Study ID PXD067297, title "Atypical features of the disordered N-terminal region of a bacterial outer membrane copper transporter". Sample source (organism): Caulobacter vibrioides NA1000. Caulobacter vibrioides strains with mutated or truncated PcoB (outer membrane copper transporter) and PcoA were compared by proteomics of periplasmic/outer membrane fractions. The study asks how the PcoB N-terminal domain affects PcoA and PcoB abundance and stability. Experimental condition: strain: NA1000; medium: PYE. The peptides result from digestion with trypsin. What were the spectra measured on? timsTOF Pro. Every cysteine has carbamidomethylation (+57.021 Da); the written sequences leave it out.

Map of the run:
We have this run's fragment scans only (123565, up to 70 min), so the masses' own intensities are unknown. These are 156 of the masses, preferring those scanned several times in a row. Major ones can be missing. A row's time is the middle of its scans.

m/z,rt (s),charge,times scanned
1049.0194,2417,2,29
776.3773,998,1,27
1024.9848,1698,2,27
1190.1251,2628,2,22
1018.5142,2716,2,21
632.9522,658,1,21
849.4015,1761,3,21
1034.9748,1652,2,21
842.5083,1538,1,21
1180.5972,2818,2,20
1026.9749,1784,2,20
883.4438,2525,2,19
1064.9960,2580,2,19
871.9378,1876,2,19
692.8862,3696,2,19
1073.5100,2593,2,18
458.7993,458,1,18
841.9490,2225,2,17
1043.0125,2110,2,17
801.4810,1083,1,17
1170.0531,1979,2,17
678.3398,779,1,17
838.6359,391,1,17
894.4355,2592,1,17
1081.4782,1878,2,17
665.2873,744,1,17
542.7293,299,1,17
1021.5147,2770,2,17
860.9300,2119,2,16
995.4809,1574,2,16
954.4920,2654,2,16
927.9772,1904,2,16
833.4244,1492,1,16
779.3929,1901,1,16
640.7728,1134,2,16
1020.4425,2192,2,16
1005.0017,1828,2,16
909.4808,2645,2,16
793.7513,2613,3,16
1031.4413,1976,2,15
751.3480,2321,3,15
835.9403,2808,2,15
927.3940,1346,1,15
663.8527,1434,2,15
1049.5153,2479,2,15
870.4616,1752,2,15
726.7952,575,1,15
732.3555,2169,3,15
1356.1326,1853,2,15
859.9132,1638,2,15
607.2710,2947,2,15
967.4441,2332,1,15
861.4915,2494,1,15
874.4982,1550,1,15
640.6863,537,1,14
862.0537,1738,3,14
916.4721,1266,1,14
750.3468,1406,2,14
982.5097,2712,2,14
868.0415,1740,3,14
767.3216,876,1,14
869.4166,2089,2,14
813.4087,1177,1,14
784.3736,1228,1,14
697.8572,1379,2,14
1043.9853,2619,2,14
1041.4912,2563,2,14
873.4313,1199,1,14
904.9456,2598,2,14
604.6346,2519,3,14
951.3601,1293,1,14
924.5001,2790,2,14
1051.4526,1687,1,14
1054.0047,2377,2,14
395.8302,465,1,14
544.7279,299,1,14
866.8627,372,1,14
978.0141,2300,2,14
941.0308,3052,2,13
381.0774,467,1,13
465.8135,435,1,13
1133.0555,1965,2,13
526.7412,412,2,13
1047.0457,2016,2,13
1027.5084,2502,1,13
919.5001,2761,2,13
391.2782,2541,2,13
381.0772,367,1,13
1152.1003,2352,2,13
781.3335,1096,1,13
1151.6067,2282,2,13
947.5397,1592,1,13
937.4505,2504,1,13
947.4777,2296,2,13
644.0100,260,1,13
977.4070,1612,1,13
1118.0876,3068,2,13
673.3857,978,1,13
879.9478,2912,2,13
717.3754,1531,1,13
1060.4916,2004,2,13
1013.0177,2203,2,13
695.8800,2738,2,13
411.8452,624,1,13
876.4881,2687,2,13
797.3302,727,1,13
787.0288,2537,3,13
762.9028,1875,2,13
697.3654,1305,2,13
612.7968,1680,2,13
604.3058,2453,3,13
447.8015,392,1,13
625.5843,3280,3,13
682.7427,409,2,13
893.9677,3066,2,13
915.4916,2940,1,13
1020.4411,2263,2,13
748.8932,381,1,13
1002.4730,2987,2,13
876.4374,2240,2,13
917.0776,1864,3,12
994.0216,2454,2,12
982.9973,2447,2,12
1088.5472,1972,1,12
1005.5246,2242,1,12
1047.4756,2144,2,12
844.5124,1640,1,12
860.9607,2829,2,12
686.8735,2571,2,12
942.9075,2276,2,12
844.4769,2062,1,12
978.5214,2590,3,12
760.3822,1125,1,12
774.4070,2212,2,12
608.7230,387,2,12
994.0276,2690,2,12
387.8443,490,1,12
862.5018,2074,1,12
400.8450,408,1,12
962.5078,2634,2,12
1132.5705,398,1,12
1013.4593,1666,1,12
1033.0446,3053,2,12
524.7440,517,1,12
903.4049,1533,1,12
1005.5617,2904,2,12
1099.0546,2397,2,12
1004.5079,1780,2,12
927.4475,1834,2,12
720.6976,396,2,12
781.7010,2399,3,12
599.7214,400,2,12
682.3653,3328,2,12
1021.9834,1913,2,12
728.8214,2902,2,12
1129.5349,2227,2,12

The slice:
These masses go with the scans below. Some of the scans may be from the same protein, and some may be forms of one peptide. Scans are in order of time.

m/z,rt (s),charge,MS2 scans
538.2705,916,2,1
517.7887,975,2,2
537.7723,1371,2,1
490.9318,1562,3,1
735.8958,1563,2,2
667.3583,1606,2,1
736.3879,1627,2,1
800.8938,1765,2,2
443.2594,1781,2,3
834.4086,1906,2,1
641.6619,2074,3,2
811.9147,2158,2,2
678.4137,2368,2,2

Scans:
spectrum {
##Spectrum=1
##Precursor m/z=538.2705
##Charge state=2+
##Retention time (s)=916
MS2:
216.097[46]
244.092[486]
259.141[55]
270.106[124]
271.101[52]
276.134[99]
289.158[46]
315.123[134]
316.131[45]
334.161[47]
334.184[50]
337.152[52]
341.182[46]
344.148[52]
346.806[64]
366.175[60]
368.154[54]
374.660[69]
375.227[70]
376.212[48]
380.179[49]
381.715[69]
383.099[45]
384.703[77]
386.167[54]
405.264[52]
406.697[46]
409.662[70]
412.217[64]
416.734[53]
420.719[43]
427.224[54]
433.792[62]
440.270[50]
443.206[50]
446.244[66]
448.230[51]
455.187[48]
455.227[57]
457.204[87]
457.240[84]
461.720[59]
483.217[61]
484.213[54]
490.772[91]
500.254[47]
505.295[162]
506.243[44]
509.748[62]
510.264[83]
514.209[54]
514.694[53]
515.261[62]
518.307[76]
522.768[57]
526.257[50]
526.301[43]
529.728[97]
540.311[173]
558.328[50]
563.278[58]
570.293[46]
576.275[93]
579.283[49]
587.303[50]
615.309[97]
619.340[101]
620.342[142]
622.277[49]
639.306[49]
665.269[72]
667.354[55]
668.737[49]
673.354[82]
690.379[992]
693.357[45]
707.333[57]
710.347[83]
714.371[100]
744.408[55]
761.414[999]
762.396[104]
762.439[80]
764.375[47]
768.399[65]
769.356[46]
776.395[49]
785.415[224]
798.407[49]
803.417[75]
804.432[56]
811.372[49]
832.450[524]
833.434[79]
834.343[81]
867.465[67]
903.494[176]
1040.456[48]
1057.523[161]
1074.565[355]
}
Assigned peaks: y8 = 761.414, y7 = 690.379, y9 = 832.450, b3 = 244.092, y10 = 903.494, y5 = 505.295, y6 = 619.340, b6 = 457.204, y7-17 = 673.354, b5-18 = 368.154, b5 = 386.167, y9^2 = 416.734, a3 = 216.097
Likeliest peptide: GDAAAANSSLAK
Certainty: almost certain
Protein: Peptidase, M16 family (CCNA_03699, A0A0H3CC94)

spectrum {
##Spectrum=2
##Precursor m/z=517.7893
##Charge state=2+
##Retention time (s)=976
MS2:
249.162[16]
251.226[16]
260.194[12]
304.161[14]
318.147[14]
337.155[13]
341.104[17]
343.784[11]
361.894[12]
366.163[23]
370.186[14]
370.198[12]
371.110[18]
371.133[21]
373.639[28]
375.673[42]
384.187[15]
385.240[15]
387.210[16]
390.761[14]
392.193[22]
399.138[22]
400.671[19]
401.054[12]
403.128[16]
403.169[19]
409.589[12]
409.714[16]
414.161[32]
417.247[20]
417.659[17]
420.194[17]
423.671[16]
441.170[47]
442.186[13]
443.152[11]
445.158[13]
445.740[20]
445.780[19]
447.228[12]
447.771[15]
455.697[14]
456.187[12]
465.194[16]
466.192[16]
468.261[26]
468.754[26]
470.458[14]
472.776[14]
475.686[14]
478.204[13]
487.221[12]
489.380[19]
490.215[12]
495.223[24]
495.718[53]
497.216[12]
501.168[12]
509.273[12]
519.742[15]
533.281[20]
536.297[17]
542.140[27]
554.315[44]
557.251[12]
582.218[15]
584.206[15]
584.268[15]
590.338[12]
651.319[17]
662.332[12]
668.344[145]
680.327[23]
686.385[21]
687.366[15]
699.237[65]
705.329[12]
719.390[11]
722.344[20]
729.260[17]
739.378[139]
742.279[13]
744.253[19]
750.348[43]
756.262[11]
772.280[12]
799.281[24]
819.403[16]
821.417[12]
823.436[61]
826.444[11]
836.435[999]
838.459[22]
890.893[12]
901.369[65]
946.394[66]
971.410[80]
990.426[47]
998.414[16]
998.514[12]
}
Assigned peaks: y7 = 836.435, y5 = 668.344, y6 = 739.378, y4 = 554.315, y8^2 = 468.261, internal-PANHL = 533.281, y3 = 417.247, y6-17 = 722.344, y5-17 = 651.319, y4-18 = 536.297, y7-17 = 819.403, y7-18^2 = 409.714, y2 = 304.161, y6^2 = 370.198, precursor-17^2 = 509.273
Likeliest peptide: VVPANHLER
Certainty: almost certain
Protein: Peptidase, M16 family (CCNA_03699, A0A0H3CC94)

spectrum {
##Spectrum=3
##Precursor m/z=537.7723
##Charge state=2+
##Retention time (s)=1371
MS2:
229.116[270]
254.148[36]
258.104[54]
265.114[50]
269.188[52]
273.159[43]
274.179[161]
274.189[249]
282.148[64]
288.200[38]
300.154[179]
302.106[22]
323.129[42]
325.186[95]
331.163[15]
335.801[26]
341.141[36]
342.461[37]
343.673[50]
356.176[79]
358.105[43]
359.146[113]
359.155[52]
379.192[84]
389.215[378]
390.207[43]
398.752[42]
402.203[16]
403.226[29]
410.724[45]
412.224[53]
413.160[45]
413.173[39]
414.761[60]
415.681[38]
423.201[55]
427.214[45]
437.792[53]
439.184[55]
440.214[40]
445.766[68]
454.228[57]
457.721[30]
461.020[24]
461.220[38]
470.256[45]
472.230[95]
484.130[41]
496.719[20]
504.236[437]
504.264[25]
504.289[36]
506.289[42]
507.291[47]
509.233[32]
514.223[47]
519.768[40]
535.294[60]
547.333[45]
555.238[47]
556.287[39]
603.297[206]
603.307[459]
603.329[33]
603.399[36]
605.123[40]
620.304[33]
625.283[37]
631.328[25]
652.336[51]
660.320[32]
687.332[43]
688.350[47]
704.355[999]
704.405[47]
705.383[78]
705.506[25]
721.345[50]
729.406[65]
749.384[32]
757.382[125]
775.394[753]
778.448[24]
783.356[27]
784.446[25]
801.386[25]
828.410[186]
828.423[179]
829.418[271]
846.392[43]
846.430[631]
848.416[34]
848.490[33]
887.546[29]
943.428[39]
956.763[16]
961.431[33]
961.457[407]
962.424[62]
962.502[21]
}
Assigned peaks: y6 = 704.355, y7 = 775.394, y8 = 846.430, y5 = 603.307, y4 = 504.236, y9 = 961.457, y3 = 389.215, b2 = 229.116, y2 = 274.189, b3 = 300.154, y8-18 = 828.423, y7-18 = 757.382, y9-18^2 = 472.230, y7-18^2 = 379.192, b3-18 = 282.148, b5-18 = 454.228, internal-DAAT = 359.155, y6-18^2 = 343.673, y6-17 = 687.332, b8-18 = 783.356
Likeliest peptide: LDAATVDDVR
Certainty: almost certain
Protein: Peptidase, M16 family (CCNA_03699, A0A0H3CC94)

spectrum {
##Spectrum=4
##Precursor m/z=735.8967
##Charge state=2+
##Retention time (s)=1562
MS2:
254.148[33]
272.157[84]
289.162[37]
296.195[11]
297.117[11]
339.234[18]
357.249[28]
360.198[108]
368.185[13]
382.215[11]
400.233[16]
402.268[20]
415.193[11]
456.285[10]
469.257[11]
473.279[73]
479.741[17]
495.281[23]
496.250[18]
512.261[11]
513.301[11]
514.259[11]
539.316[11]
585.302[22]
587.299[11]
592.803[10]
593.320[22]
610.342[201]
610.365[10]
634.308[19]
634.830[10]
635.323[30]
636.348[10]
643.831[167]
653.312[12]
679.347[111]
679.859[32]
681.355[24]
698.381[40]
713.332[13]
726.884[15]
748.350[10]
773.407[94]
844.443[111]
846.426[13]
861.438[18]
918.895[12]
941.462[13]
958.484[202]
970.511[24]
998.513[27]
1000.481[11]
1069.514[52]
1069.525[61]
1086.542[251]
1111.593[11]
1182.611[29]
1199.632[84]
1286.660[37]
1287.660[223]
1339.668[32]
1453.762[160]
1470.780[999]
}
Assigned peaks: precursor = 1470.780, y9 = 1086.542, y8 = 958.484, y5 = 610.342, y11^2 = 643.831, y12^2 = 679.347, y7 = 844.443, y3 = 360.198, y6 = 773.407, b3 = 272.157, y10 = 1199.632, y4 = 473.279, y9-17 = 1069.514, b7 = 698.381, y2 = 289.162, y11 = 1286.660, b3-18 = 254.148, y12-18 = 1339.668, y11-17^2 = 635.323, b11 = 1182.611, b9 = 998.513, b7-17 = 681.355, a9 = 970.511, y5-17 = 593.320, b8 = 861.438, y8^2 = 479.741, precursor-18^2 = 726.884, y8-17 = 941.462, b5 = 513.301, b10 = 1111.593, y11-18^2 = 634.830
Likeliest peptide: IASIQNAYHLANR
Certainty: almost certain
Protein: Tas protein (CCNA_03777, A0A0H3CEA3)

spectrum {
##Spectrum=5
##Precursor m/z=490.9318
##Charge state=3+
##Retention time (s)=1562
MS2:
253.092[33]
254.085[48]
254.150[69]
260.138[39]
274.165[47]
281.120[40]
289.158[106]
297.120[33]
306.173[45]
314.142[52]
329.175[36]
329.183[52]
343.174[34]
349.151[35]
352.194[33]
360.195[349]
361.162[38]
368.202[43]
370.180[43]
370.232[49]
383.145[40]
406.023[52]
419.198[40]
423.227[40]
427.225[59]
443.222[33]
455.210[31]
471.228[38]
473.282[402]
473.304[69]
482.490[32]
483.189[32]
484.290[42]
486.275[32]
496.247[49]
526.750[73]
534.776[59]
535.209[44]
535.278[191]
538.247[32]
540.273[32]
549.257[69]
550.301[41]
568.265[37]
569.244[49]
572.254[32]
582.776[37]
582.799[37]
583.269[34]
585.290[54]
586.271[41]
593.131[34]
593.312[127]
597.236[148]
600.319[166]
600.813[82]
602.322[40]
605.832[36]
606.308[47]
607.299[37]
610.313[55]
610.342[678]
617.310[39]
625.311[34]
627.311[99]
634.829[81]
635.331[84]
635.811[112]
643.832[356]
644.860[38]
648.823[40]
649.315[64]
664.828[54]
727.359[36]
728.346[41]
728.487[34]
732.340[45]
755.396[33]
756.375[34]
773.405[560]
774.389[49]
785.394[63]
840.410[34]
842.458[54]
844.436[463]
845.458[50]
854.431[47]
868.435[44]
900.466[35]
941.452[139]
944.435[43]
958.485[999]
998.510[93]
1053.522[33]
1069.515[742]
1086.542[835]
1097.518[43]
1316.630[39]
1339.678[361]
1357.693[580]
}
Same neutral mass as scan 4, at another charge and at about the same time. Recurring here: scan 4's y3, y4, y5, y6, y7, y8, y9 and y11^2.
Assigned peaks: y8 = 958.485, y9 = 1086.542, y9-17 = 1069.515, y5 = 610.342, y12 = 1357.693, y6 = 773.405, y7 = 844.436, y4 = 473.282, y12-18 = 1339.678, y11^2 = 643.832, y3 = 360.195, y10^2 = 600.319, y8-17 = 941.452, y5-17 = 593.312, y2 = 289.158, b9 = 998.510, y11-18^2 isotope = 635.331, y11-18^2 = 634.829, b3-18 = 254.150, b6-17 = 610.313, internal-SIQ = 329.183, y8-17^2 = 471.228, internal-NAY = 349.151, y3-17 = 343.174, y6-17 = 756.375, internal-SIQN = 443.222
Likeliest peptide: IASIQNAYHLANR
Certainty: almost certain
Protein: Tas protein (CCNA_03777, A0A0H3CEA3)

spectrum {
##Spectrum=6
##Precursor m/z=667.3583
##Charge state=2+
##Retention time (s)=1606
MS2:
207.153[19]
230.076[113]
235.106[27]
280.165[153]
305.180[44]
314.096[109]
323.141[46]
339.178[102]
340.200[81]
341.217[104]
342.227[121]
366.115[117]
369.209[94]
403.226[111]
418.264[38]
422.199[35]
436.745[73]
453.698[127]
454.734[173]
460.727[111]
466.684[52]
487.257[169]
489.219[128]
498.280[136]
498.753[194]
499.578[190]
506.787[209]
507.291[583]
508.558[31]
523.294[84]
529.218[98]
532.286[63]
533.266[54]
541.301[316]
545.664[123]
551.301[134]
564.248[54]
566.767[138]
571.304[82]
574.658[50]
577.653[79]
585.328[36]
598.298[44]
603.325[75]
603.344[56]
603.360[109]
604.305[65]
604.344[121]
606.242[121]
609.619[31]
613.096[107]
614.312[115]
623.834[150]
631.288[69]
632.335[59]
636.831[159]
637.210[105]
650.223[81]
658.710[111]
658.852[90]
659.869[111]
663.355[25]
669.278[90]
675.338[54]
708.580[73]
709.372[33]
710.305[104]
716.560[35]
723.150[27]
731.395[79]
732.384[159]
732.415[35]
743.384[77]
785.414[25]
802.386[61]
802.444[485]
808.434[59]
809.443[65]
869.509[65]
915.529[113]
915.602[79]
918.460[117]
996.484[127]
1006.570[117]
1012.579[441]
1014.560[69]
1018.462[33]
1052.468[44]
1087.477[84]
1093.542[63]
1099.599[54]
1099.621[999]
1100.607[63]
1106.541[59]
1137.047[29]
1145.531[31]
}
Assigned peaks: y11 = 1099.621, y8 = 802.444, y10 = 1012.579, y11-18^2 = 541.301, y10^2 = 506.787, y10-17^2 = 498.280, y9 = 915.529, precursor-17^2 = 658.852, y7 = 731.395, b6 = 603.325, b5 = 532.286, y6 = 603.344, y3 = 305.180, y4 = 418.264, y6-18 = 585.328, b2 = 235.106, y8-17 = 785.414
Likeliest peptide: AYSPLAQGQLTGK
Certainty: almost certain
Protein: Tas protein (CCNA_03777, A0A0H3CEA3)

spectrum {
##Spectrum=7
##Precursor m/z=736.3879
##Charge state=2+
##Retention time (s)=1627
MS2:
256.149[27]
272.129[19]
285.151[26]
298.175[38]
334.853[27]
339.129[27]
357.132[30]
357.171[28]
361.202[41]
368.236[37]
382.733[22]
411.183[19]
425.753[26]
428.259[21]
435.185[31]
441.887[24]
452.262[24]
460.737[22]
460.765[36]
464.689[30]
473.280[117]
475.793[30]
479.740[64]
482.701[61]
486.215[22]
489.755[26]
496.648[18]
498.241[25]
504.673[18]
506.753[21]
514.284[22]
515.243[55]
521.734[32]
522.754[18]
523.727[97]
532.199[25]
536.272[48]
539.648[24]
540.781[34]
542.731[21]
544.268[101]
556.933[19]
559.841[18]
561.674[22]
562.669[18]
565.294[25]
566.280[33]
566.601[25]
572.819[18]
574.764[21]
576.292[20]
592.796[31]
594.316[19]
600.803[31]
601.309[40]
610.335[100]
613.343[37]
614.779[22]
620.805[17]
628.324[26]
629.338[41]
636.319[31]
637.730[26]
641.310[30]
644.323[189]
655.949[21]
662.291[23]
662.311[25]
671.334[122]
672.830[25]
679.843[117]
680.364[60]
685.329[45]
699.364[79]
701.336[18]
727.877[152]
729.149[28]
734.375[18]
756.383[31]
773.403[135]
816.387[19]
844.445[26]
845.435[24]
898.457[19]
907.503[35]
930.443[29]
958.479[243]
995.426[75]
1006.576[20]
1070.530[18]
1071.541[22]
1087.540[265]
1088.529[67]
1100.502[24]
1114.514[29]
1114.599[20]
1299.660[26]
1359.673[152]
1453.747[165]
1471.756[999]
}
Against scan 4, this peptide measures about 0.98 Da heavier. The peaks in common include scan 4's y4, y5, y6, y7, y8 and y8^2. Shifted by that mass, divided by the ion's charge: that scan's b5 to 514.284, b7 to 699.364, y9 to 1087.540, y11^2 to 644.323, y12^2 to 679.843.
Assigned peaks: precursor = 1471.756, y9 = 1087.540, y8 = 958.479, y11^2 = 644.323, precursor-17^2 = 727.877, y6 = 773.403, y12-17^2 = 671.334, y4 = 473.280, y12^2 = 679.843, y9^2 = 544.268, y5 = 610.335, b7 = 699.364, y8^2 = 479.740, y10^2 isotope = 601.309, y10^2 = 600.803, y6-17 = 756.383, b6 = 628.324, y7 = 844.445, b5 = 514.284
Likeliest peptide: IASIQ[+0.9840]NAYHLANR
Certainty: almost certain
Protein: Tas protein (CCNA_03777, A0A0H3CEA3)

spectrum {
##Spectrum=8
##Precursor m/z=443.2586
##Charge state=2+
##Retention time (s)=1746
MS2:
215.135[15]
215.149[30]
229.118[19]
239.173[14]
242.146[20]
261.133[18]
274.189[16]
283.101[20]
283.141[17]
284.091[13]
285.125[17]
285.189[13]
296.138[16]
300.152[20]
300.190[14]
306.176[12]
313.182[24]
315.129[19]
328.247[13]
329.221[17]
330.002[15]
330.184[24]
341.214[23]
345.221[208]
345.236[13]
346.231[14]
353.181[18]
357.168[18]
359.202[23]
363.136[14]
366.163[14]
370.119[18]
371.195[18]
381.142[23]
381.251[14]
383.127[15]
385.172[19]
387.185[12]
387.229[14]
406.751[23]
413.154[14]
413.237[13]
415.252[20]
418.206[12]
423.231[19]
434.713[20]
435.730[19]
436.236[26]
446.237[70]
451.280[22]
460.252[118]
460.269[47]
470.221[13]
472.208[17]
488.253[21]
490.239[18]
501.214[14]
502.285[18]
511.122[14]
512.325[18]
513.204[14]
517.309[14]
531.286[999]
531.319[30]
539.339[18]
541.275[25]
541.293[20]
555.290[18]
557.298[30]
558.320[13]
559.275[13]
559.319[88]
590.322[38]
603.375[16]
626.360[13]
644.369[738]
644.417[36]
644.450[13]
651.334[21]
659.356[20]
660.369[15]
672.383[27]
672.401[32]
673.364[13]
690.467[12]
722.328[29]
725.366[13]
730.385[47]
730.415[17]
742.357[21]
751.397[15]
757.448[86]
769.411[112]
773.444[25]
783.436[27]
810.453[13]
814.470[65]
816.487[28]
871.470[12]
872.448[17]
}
Assigned peaks: y5 = 531.286, y6 = 644.369, y3 = 345.221, y4 = 460.252, y7 = 757.448, y8 = 814.470, internal-LAD = 300.152, b3 = 242.146, b6 = 541.293, y2 = 274.189, internal-LLAD = 413.237, y6-18 = 626.360
Likeliest peptide: AGLLADAVR
Certainty: almost certain
Protein: Peptidase, M16 family (CCNA_03699, A0A0H3CC94)

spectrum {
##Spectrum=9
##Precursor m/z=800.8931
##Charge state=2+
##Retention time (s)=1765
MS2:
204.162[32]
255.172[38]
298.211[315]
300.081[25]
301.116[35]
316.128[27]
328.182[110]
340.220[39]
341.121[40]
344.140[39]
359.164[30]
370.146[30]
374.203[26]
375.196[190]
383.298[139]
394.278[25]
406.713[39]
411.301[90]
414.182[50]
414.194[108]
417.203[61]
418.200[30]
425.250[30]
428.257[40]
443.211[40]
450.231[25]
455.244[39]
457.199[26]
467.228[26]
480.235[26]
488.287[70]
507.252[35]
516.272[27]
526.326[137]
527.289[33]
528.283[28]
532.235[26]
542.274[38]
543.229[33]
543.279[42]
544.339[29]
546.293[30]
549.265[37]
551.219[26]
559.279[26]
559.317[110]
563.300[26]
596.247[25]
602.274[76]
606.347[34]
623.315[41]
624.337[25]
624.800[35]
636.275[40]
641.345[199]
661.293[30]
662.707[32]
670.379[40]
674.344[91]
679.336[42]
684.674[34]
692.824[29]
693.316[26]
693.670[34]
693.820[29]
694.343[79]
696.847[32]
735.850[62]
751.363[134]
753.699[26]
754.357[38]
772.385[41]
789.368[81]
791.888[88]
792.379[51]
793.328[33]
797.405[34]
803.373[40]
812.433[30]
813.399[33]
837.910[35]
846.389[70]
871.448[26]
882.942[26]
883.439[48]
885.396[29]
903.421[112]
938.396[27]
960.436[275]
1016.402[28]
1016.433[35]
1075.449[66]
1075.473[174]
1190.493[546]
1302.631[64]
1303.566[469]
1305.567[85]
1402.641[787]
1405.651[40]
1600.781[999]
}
Assigned peaks: precursor = 1600.781, y14 = 1402.641, y12 = 1190.493, y13 = 1303.566, b3 = 298.211, y10 = 960.436, b6 = 641.345, y3 = 375.196, y11 = 1075.473, a4 = 383.298, b5 = 526.326, y15^2 = 751.363, y9 = 903.421, y5 = 559.317, y6 = 674.344, b4 = 411.301, precursor-18^2 = 791.888, y7 = 789.368, y8 = 846.389, y4 = 488.287, precursor-17^2 = 792.379, y9-18^2 = 443.211, y14-18^2 = 692.824, y14-17^2 isotope = 693.820, y9-18 = 885.396, y14-17^2 = 693.316
Likeliest peptide: VVVLDDGGGDDALAER
Certainty: almost certain
Protein: Glycosyltransferase hfsG (hfsG, A0A0H3C998)

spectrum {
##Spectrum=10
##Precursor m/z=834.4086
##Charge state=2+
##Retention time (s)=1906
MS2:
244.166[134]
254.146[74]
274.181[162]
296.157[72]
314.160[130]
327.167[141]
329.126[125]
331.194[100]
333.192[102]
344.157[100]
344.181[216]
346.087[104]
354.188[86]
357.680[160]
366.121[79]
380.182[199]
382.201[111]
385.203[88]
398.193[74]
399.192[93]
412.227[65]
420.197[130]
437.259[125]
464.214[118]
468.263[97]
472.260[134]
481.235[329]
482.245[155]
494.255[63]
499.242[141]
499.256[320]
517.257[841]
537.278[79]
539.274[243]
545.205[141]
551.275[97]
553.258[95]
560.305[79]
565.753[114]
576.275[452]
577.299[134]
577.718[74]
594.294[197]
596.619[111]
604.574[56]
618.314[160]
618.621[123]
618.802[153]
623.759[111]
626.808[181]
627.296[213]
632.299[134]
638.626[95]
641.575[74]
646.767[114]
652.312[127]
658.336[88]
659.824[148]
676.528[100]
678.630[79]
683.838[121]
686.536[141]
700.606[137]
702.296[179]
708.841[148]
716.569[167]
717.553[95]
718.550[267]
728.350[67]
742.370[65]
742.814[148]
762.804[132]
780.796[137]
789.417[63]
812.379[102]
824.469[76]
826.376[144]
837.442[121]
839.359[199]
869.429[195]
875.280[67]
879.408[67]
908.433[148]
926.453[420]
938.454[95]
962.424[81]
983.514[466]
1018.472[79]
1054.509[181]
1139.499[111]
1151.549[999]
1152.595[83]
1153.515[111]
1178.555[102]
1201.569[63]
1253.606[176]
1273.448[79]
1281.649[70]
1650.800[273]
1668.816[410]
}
Assigned peaks: y11 = 1151.549, b6 = 517.257, y11^2 = 576.275, y9 = 926.453, b6-18 = 499.256, y6 = 594.294, y8 = 869.429, y12^2 = 626.808, y10 = 1054.509, y9-18 = 908.433, internal-TPQ = 327.167, y3 = 333.192, y5 = 537.278, b8 = 742.370
Likeliest peptide: AGSSLTPQGQFGGFSAR
Certainty: almost certain
Protein: Peptidase, M16 family (CCNA_03699, A0A0H3CC94)

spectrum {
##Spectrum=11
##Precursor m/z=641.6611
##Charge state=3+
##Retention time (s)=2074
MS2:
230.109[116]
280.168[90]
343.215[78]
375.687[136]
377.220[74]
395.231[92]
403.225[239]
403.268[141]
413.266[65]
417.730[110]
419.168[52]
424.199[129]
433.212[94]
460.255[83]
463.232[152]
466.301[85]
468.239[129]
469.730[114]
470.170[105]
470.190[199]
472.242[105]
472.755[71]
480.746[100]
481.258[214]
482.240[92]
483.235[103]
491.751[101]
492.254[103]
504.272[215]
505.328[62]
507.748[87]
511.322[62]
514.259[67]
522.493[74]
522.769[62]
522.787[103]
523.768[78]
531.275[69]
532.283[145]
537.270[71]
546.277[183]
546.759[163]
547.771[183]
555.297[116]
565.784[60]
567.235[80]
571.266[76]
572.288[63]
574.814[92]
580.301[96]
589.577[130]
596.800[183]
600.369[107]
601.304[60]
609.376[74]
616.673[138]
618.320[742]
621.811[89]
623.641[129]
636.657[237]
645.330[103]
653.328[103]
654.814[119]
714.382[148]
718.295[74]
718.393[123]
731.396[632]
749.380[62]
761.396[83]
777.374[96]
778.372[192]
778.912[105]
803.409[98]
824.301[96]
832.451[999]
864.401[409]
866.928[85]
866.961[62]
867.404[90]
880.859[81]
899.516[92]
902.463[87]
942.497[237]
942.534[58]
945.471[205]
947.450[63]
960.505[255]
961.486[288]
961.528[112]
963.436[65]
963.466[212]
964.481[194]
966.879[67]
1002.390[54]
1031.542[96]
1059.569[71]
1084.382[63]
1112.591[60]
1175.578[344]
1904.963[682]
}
Assigned peaks: y7 = 832.451, y5 = 618.320, y6 = 731.396, b8 = 864.401, y8 = 960.505, y3 = 403.225, y8-18 = 942.497, y4 = 504.272, b9 = 963.466, b9-18 = 945.471, b4 = 470.190, b10^2 = 546.277, b11^2 = 596.800, y6-17 = 714.382, b8-17^2 = 424.199, y13-18^2 = 718.393, y8-17^2 = 472.242, b12^2 = 653.328, b7 = 777.374, internal-PPLS = 395.231, b9^2 = 482.240, b5 = 567.235, b10-18^2 = 537.270, y9 = 1059.569, a7 = 749.380, y5-17 = 601.304
Likeliest peptide: MNSHPPLSVQTLNTLDR
Certainty: almost certain
Protein: 2-oxo-4-hydroxy-4-carboxy-5-ureidoimidazoline decarboxylase (CCNA_02689, A0A0H3CCU1)

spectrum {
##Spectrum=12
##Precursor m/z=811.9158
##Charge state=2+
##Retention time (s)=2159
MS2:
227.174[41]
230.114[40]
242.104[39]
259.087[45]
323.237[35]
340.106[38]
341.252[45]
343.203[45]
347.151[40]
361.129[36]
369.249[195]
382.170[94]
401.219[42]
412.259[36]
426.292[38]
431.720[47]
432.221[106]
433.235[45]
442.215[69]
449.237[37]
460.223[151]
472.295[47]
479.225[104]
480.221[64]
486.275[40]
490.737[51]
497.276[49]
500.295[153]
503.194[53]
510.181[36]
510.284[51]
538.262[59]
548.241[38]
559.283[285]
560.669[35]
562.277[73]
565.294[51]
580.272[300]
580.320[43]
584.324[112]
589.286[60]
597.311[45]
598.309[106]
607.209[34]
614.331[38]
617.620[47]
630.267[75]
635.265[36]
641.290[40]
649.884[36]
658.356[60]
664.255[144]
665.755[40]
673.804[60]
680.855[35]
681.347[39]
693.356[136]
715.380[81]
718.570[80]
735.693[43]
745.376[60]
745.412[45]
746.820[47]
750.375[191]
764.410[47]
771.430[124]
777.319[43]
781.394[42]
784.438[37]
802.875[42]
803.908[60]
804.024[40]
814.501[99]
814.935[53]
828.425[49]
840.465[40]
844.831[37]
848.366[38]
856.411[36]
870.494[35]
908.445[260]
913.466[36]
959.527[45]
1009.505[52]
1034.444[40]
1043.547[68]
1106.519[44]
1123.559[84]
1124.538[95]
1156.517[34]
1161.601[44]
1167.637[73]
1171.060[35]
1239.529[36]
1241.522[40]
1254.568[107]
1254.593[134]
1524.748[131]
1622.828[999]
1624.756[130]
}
Assigned peaks: precursor = 1622.828, y5 = 580.272, y9 = 908.445, b4 = 369.249, y7 = 750.375, b5 = 500.295, y6 = 693.356, y12 = 1254.568, y4 = 479.225, y3 = 382.170, b7 = 715.380, y11^2 = 562.277, b11 = 1043.547, y10 = 1009.505, a5 = 472.295, b6-17 = 597.311, a4 = 341.252, y11-17 = 1106.519, internal-GLVM = 401.219, b14-17^2 = 681.347, b6 = 614.331, b9-17 = 856.411, b14-18^2 = 680.855
Likeliest peptide: VGLVMNTGTGLTPHPE
Certainty: almost certain
Protein: Amidase family protein (CCNA_01384, A0A0H3C7T1)

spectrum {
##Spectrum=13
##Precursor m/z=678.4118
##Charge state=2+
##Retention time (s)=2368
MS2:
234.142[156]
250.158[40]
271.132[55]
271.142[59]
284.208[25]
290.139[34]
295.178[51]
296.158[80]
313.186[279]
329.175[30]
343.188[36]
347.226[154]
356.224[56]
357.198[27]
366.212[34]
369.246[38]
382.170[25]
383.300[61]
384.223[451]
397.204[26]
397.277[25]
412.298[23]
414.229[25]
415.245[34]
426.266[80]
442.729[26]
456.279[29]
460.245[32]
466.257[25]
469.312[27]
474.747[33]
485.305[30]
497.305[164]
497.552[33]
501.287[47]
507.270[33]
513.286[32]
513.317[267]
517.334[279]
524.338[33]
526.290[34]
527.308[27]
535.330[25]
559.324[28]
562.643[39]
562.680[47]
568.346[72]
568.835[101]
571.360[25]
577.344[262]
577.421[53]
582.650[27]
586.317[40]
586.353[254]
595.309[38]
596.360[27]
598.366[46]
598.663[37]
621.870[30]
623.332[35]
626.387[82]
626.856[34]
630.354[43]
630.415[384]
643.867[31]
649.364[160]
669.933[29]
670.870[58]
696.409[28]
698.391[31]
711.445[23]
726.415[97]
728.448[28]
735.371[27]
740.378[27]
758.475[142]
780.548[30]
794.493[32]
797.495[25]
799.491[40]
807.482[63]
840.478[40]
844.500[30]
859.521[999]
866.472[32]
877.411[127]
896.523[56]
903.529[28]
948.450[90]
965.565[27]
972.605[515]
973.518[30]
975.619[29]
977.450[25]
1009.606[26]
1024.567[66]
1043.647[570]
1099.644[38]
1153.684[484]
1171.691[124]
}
Assigned peaks: y8 = 859.521, y10 = 1043.647, y9 = 972.605, y11-18 = 1153.684, b4 = 384.223, y6 = 630.415, b3 = 313.186, y5 = 517.334, y10-18^2 = 513.317, y11-18^2 = 577.344, y11^2 = 586.353, b5 = 497.305, y2 = 234.142, y3 = 347.226, y7 = 758.475, y11 = 1171.691, b7 = 726.415, b3-17 = 296.158, b9 = 896.523, b3-18 = 295.178, b6 = 598.366, b4-18 = 366.212, y12^2 = 621.870, internal-ITQI = 456.279, a5 = 469.312, b10 = 1009.606, internal-IGLI = 397.277
Likeliest peptide: IAQAITQIGLISK
Certainty: almost certain
Protein: 2-oxo-4-hydroxy-4-carboxy-5-ureidoimidazoline decarboxylase (CCNA_02689, A0A0H3CCU1)

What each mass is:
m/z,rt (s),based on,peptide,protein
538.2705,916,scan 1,GDAAAANSSLAK,"Peptidase, M16 family (A0A0H3CC94)"
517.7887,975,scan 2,VVPANHLER,"Peptidase, M16 family (A0A0H3CC94)"
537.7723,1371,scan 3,LDAATVDDVR,"Peptidase, M16 family (A0A0H3CC94)"
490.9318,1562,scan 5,IASIQNAYHLANR,Tas protein (A0A0H3CEA3)
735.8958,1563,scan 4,IASIQNAYHLANR,Tas protein (A0A0H3CEA3)
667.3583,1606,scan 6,AYSPLAQGQLTGK,Tas protein (A0A0H3CEA3)
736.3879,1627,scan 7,IASIQ[+0.9840]NAYHLANR,Tas protein (A0A0H3CEA3)
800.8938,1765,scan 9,VVVLDDGGGDDALAER,hfsG
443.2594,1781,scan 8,AGLLADAVR,"Peptidase, M16 family (A0A0H3CC94)"
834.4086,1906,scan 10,AGSSLTPQGQFGGFSAR,"Peptidase, M16 family (A0A0H3CC94)"
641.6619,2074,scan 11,MNSHPPLSVQTLNTLDR,2-oxo-4-hydroxy-4-carboxy-5-ureidoimidazoline decarboxylase (A0A0H3CCU1)
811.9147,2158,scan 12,VGLVMNTGTGLTPHPE,Amidase family protein (A0A0H3C7T1)
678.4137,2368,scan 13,IAQAITQIGLISK,2-oxo-4-hydroxy-4-carboxy-5-ureidoimidazoline decarboxylase (A0A0H3CCU1)

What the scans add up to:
- Scans 1, 2, 3, 8 and 10: 5 peptides of Peptidase, M16 family (CCNA_03699, A0A0H3CC94). These scans cover residues 132-140, 208-217, 388-396, 416-427 and 795-811 of its 948 residues.
- Scans 4, 5, 6 and 7: 2 peptides of Tas protein (CCNA_03777, A0A0H3CEA3). These scans cover residues 205-217 and 236-248 of its 350 residues.
- Scans 11 and 13: 2 peptides of 2-oxo-4-hydroxy-4-carboxy-5-ureidoimidazoline decarboxylase (CCNA_02689, A0A0H3CCU1). These scans cover residues 1-17 and 153-165 of its 174 residues.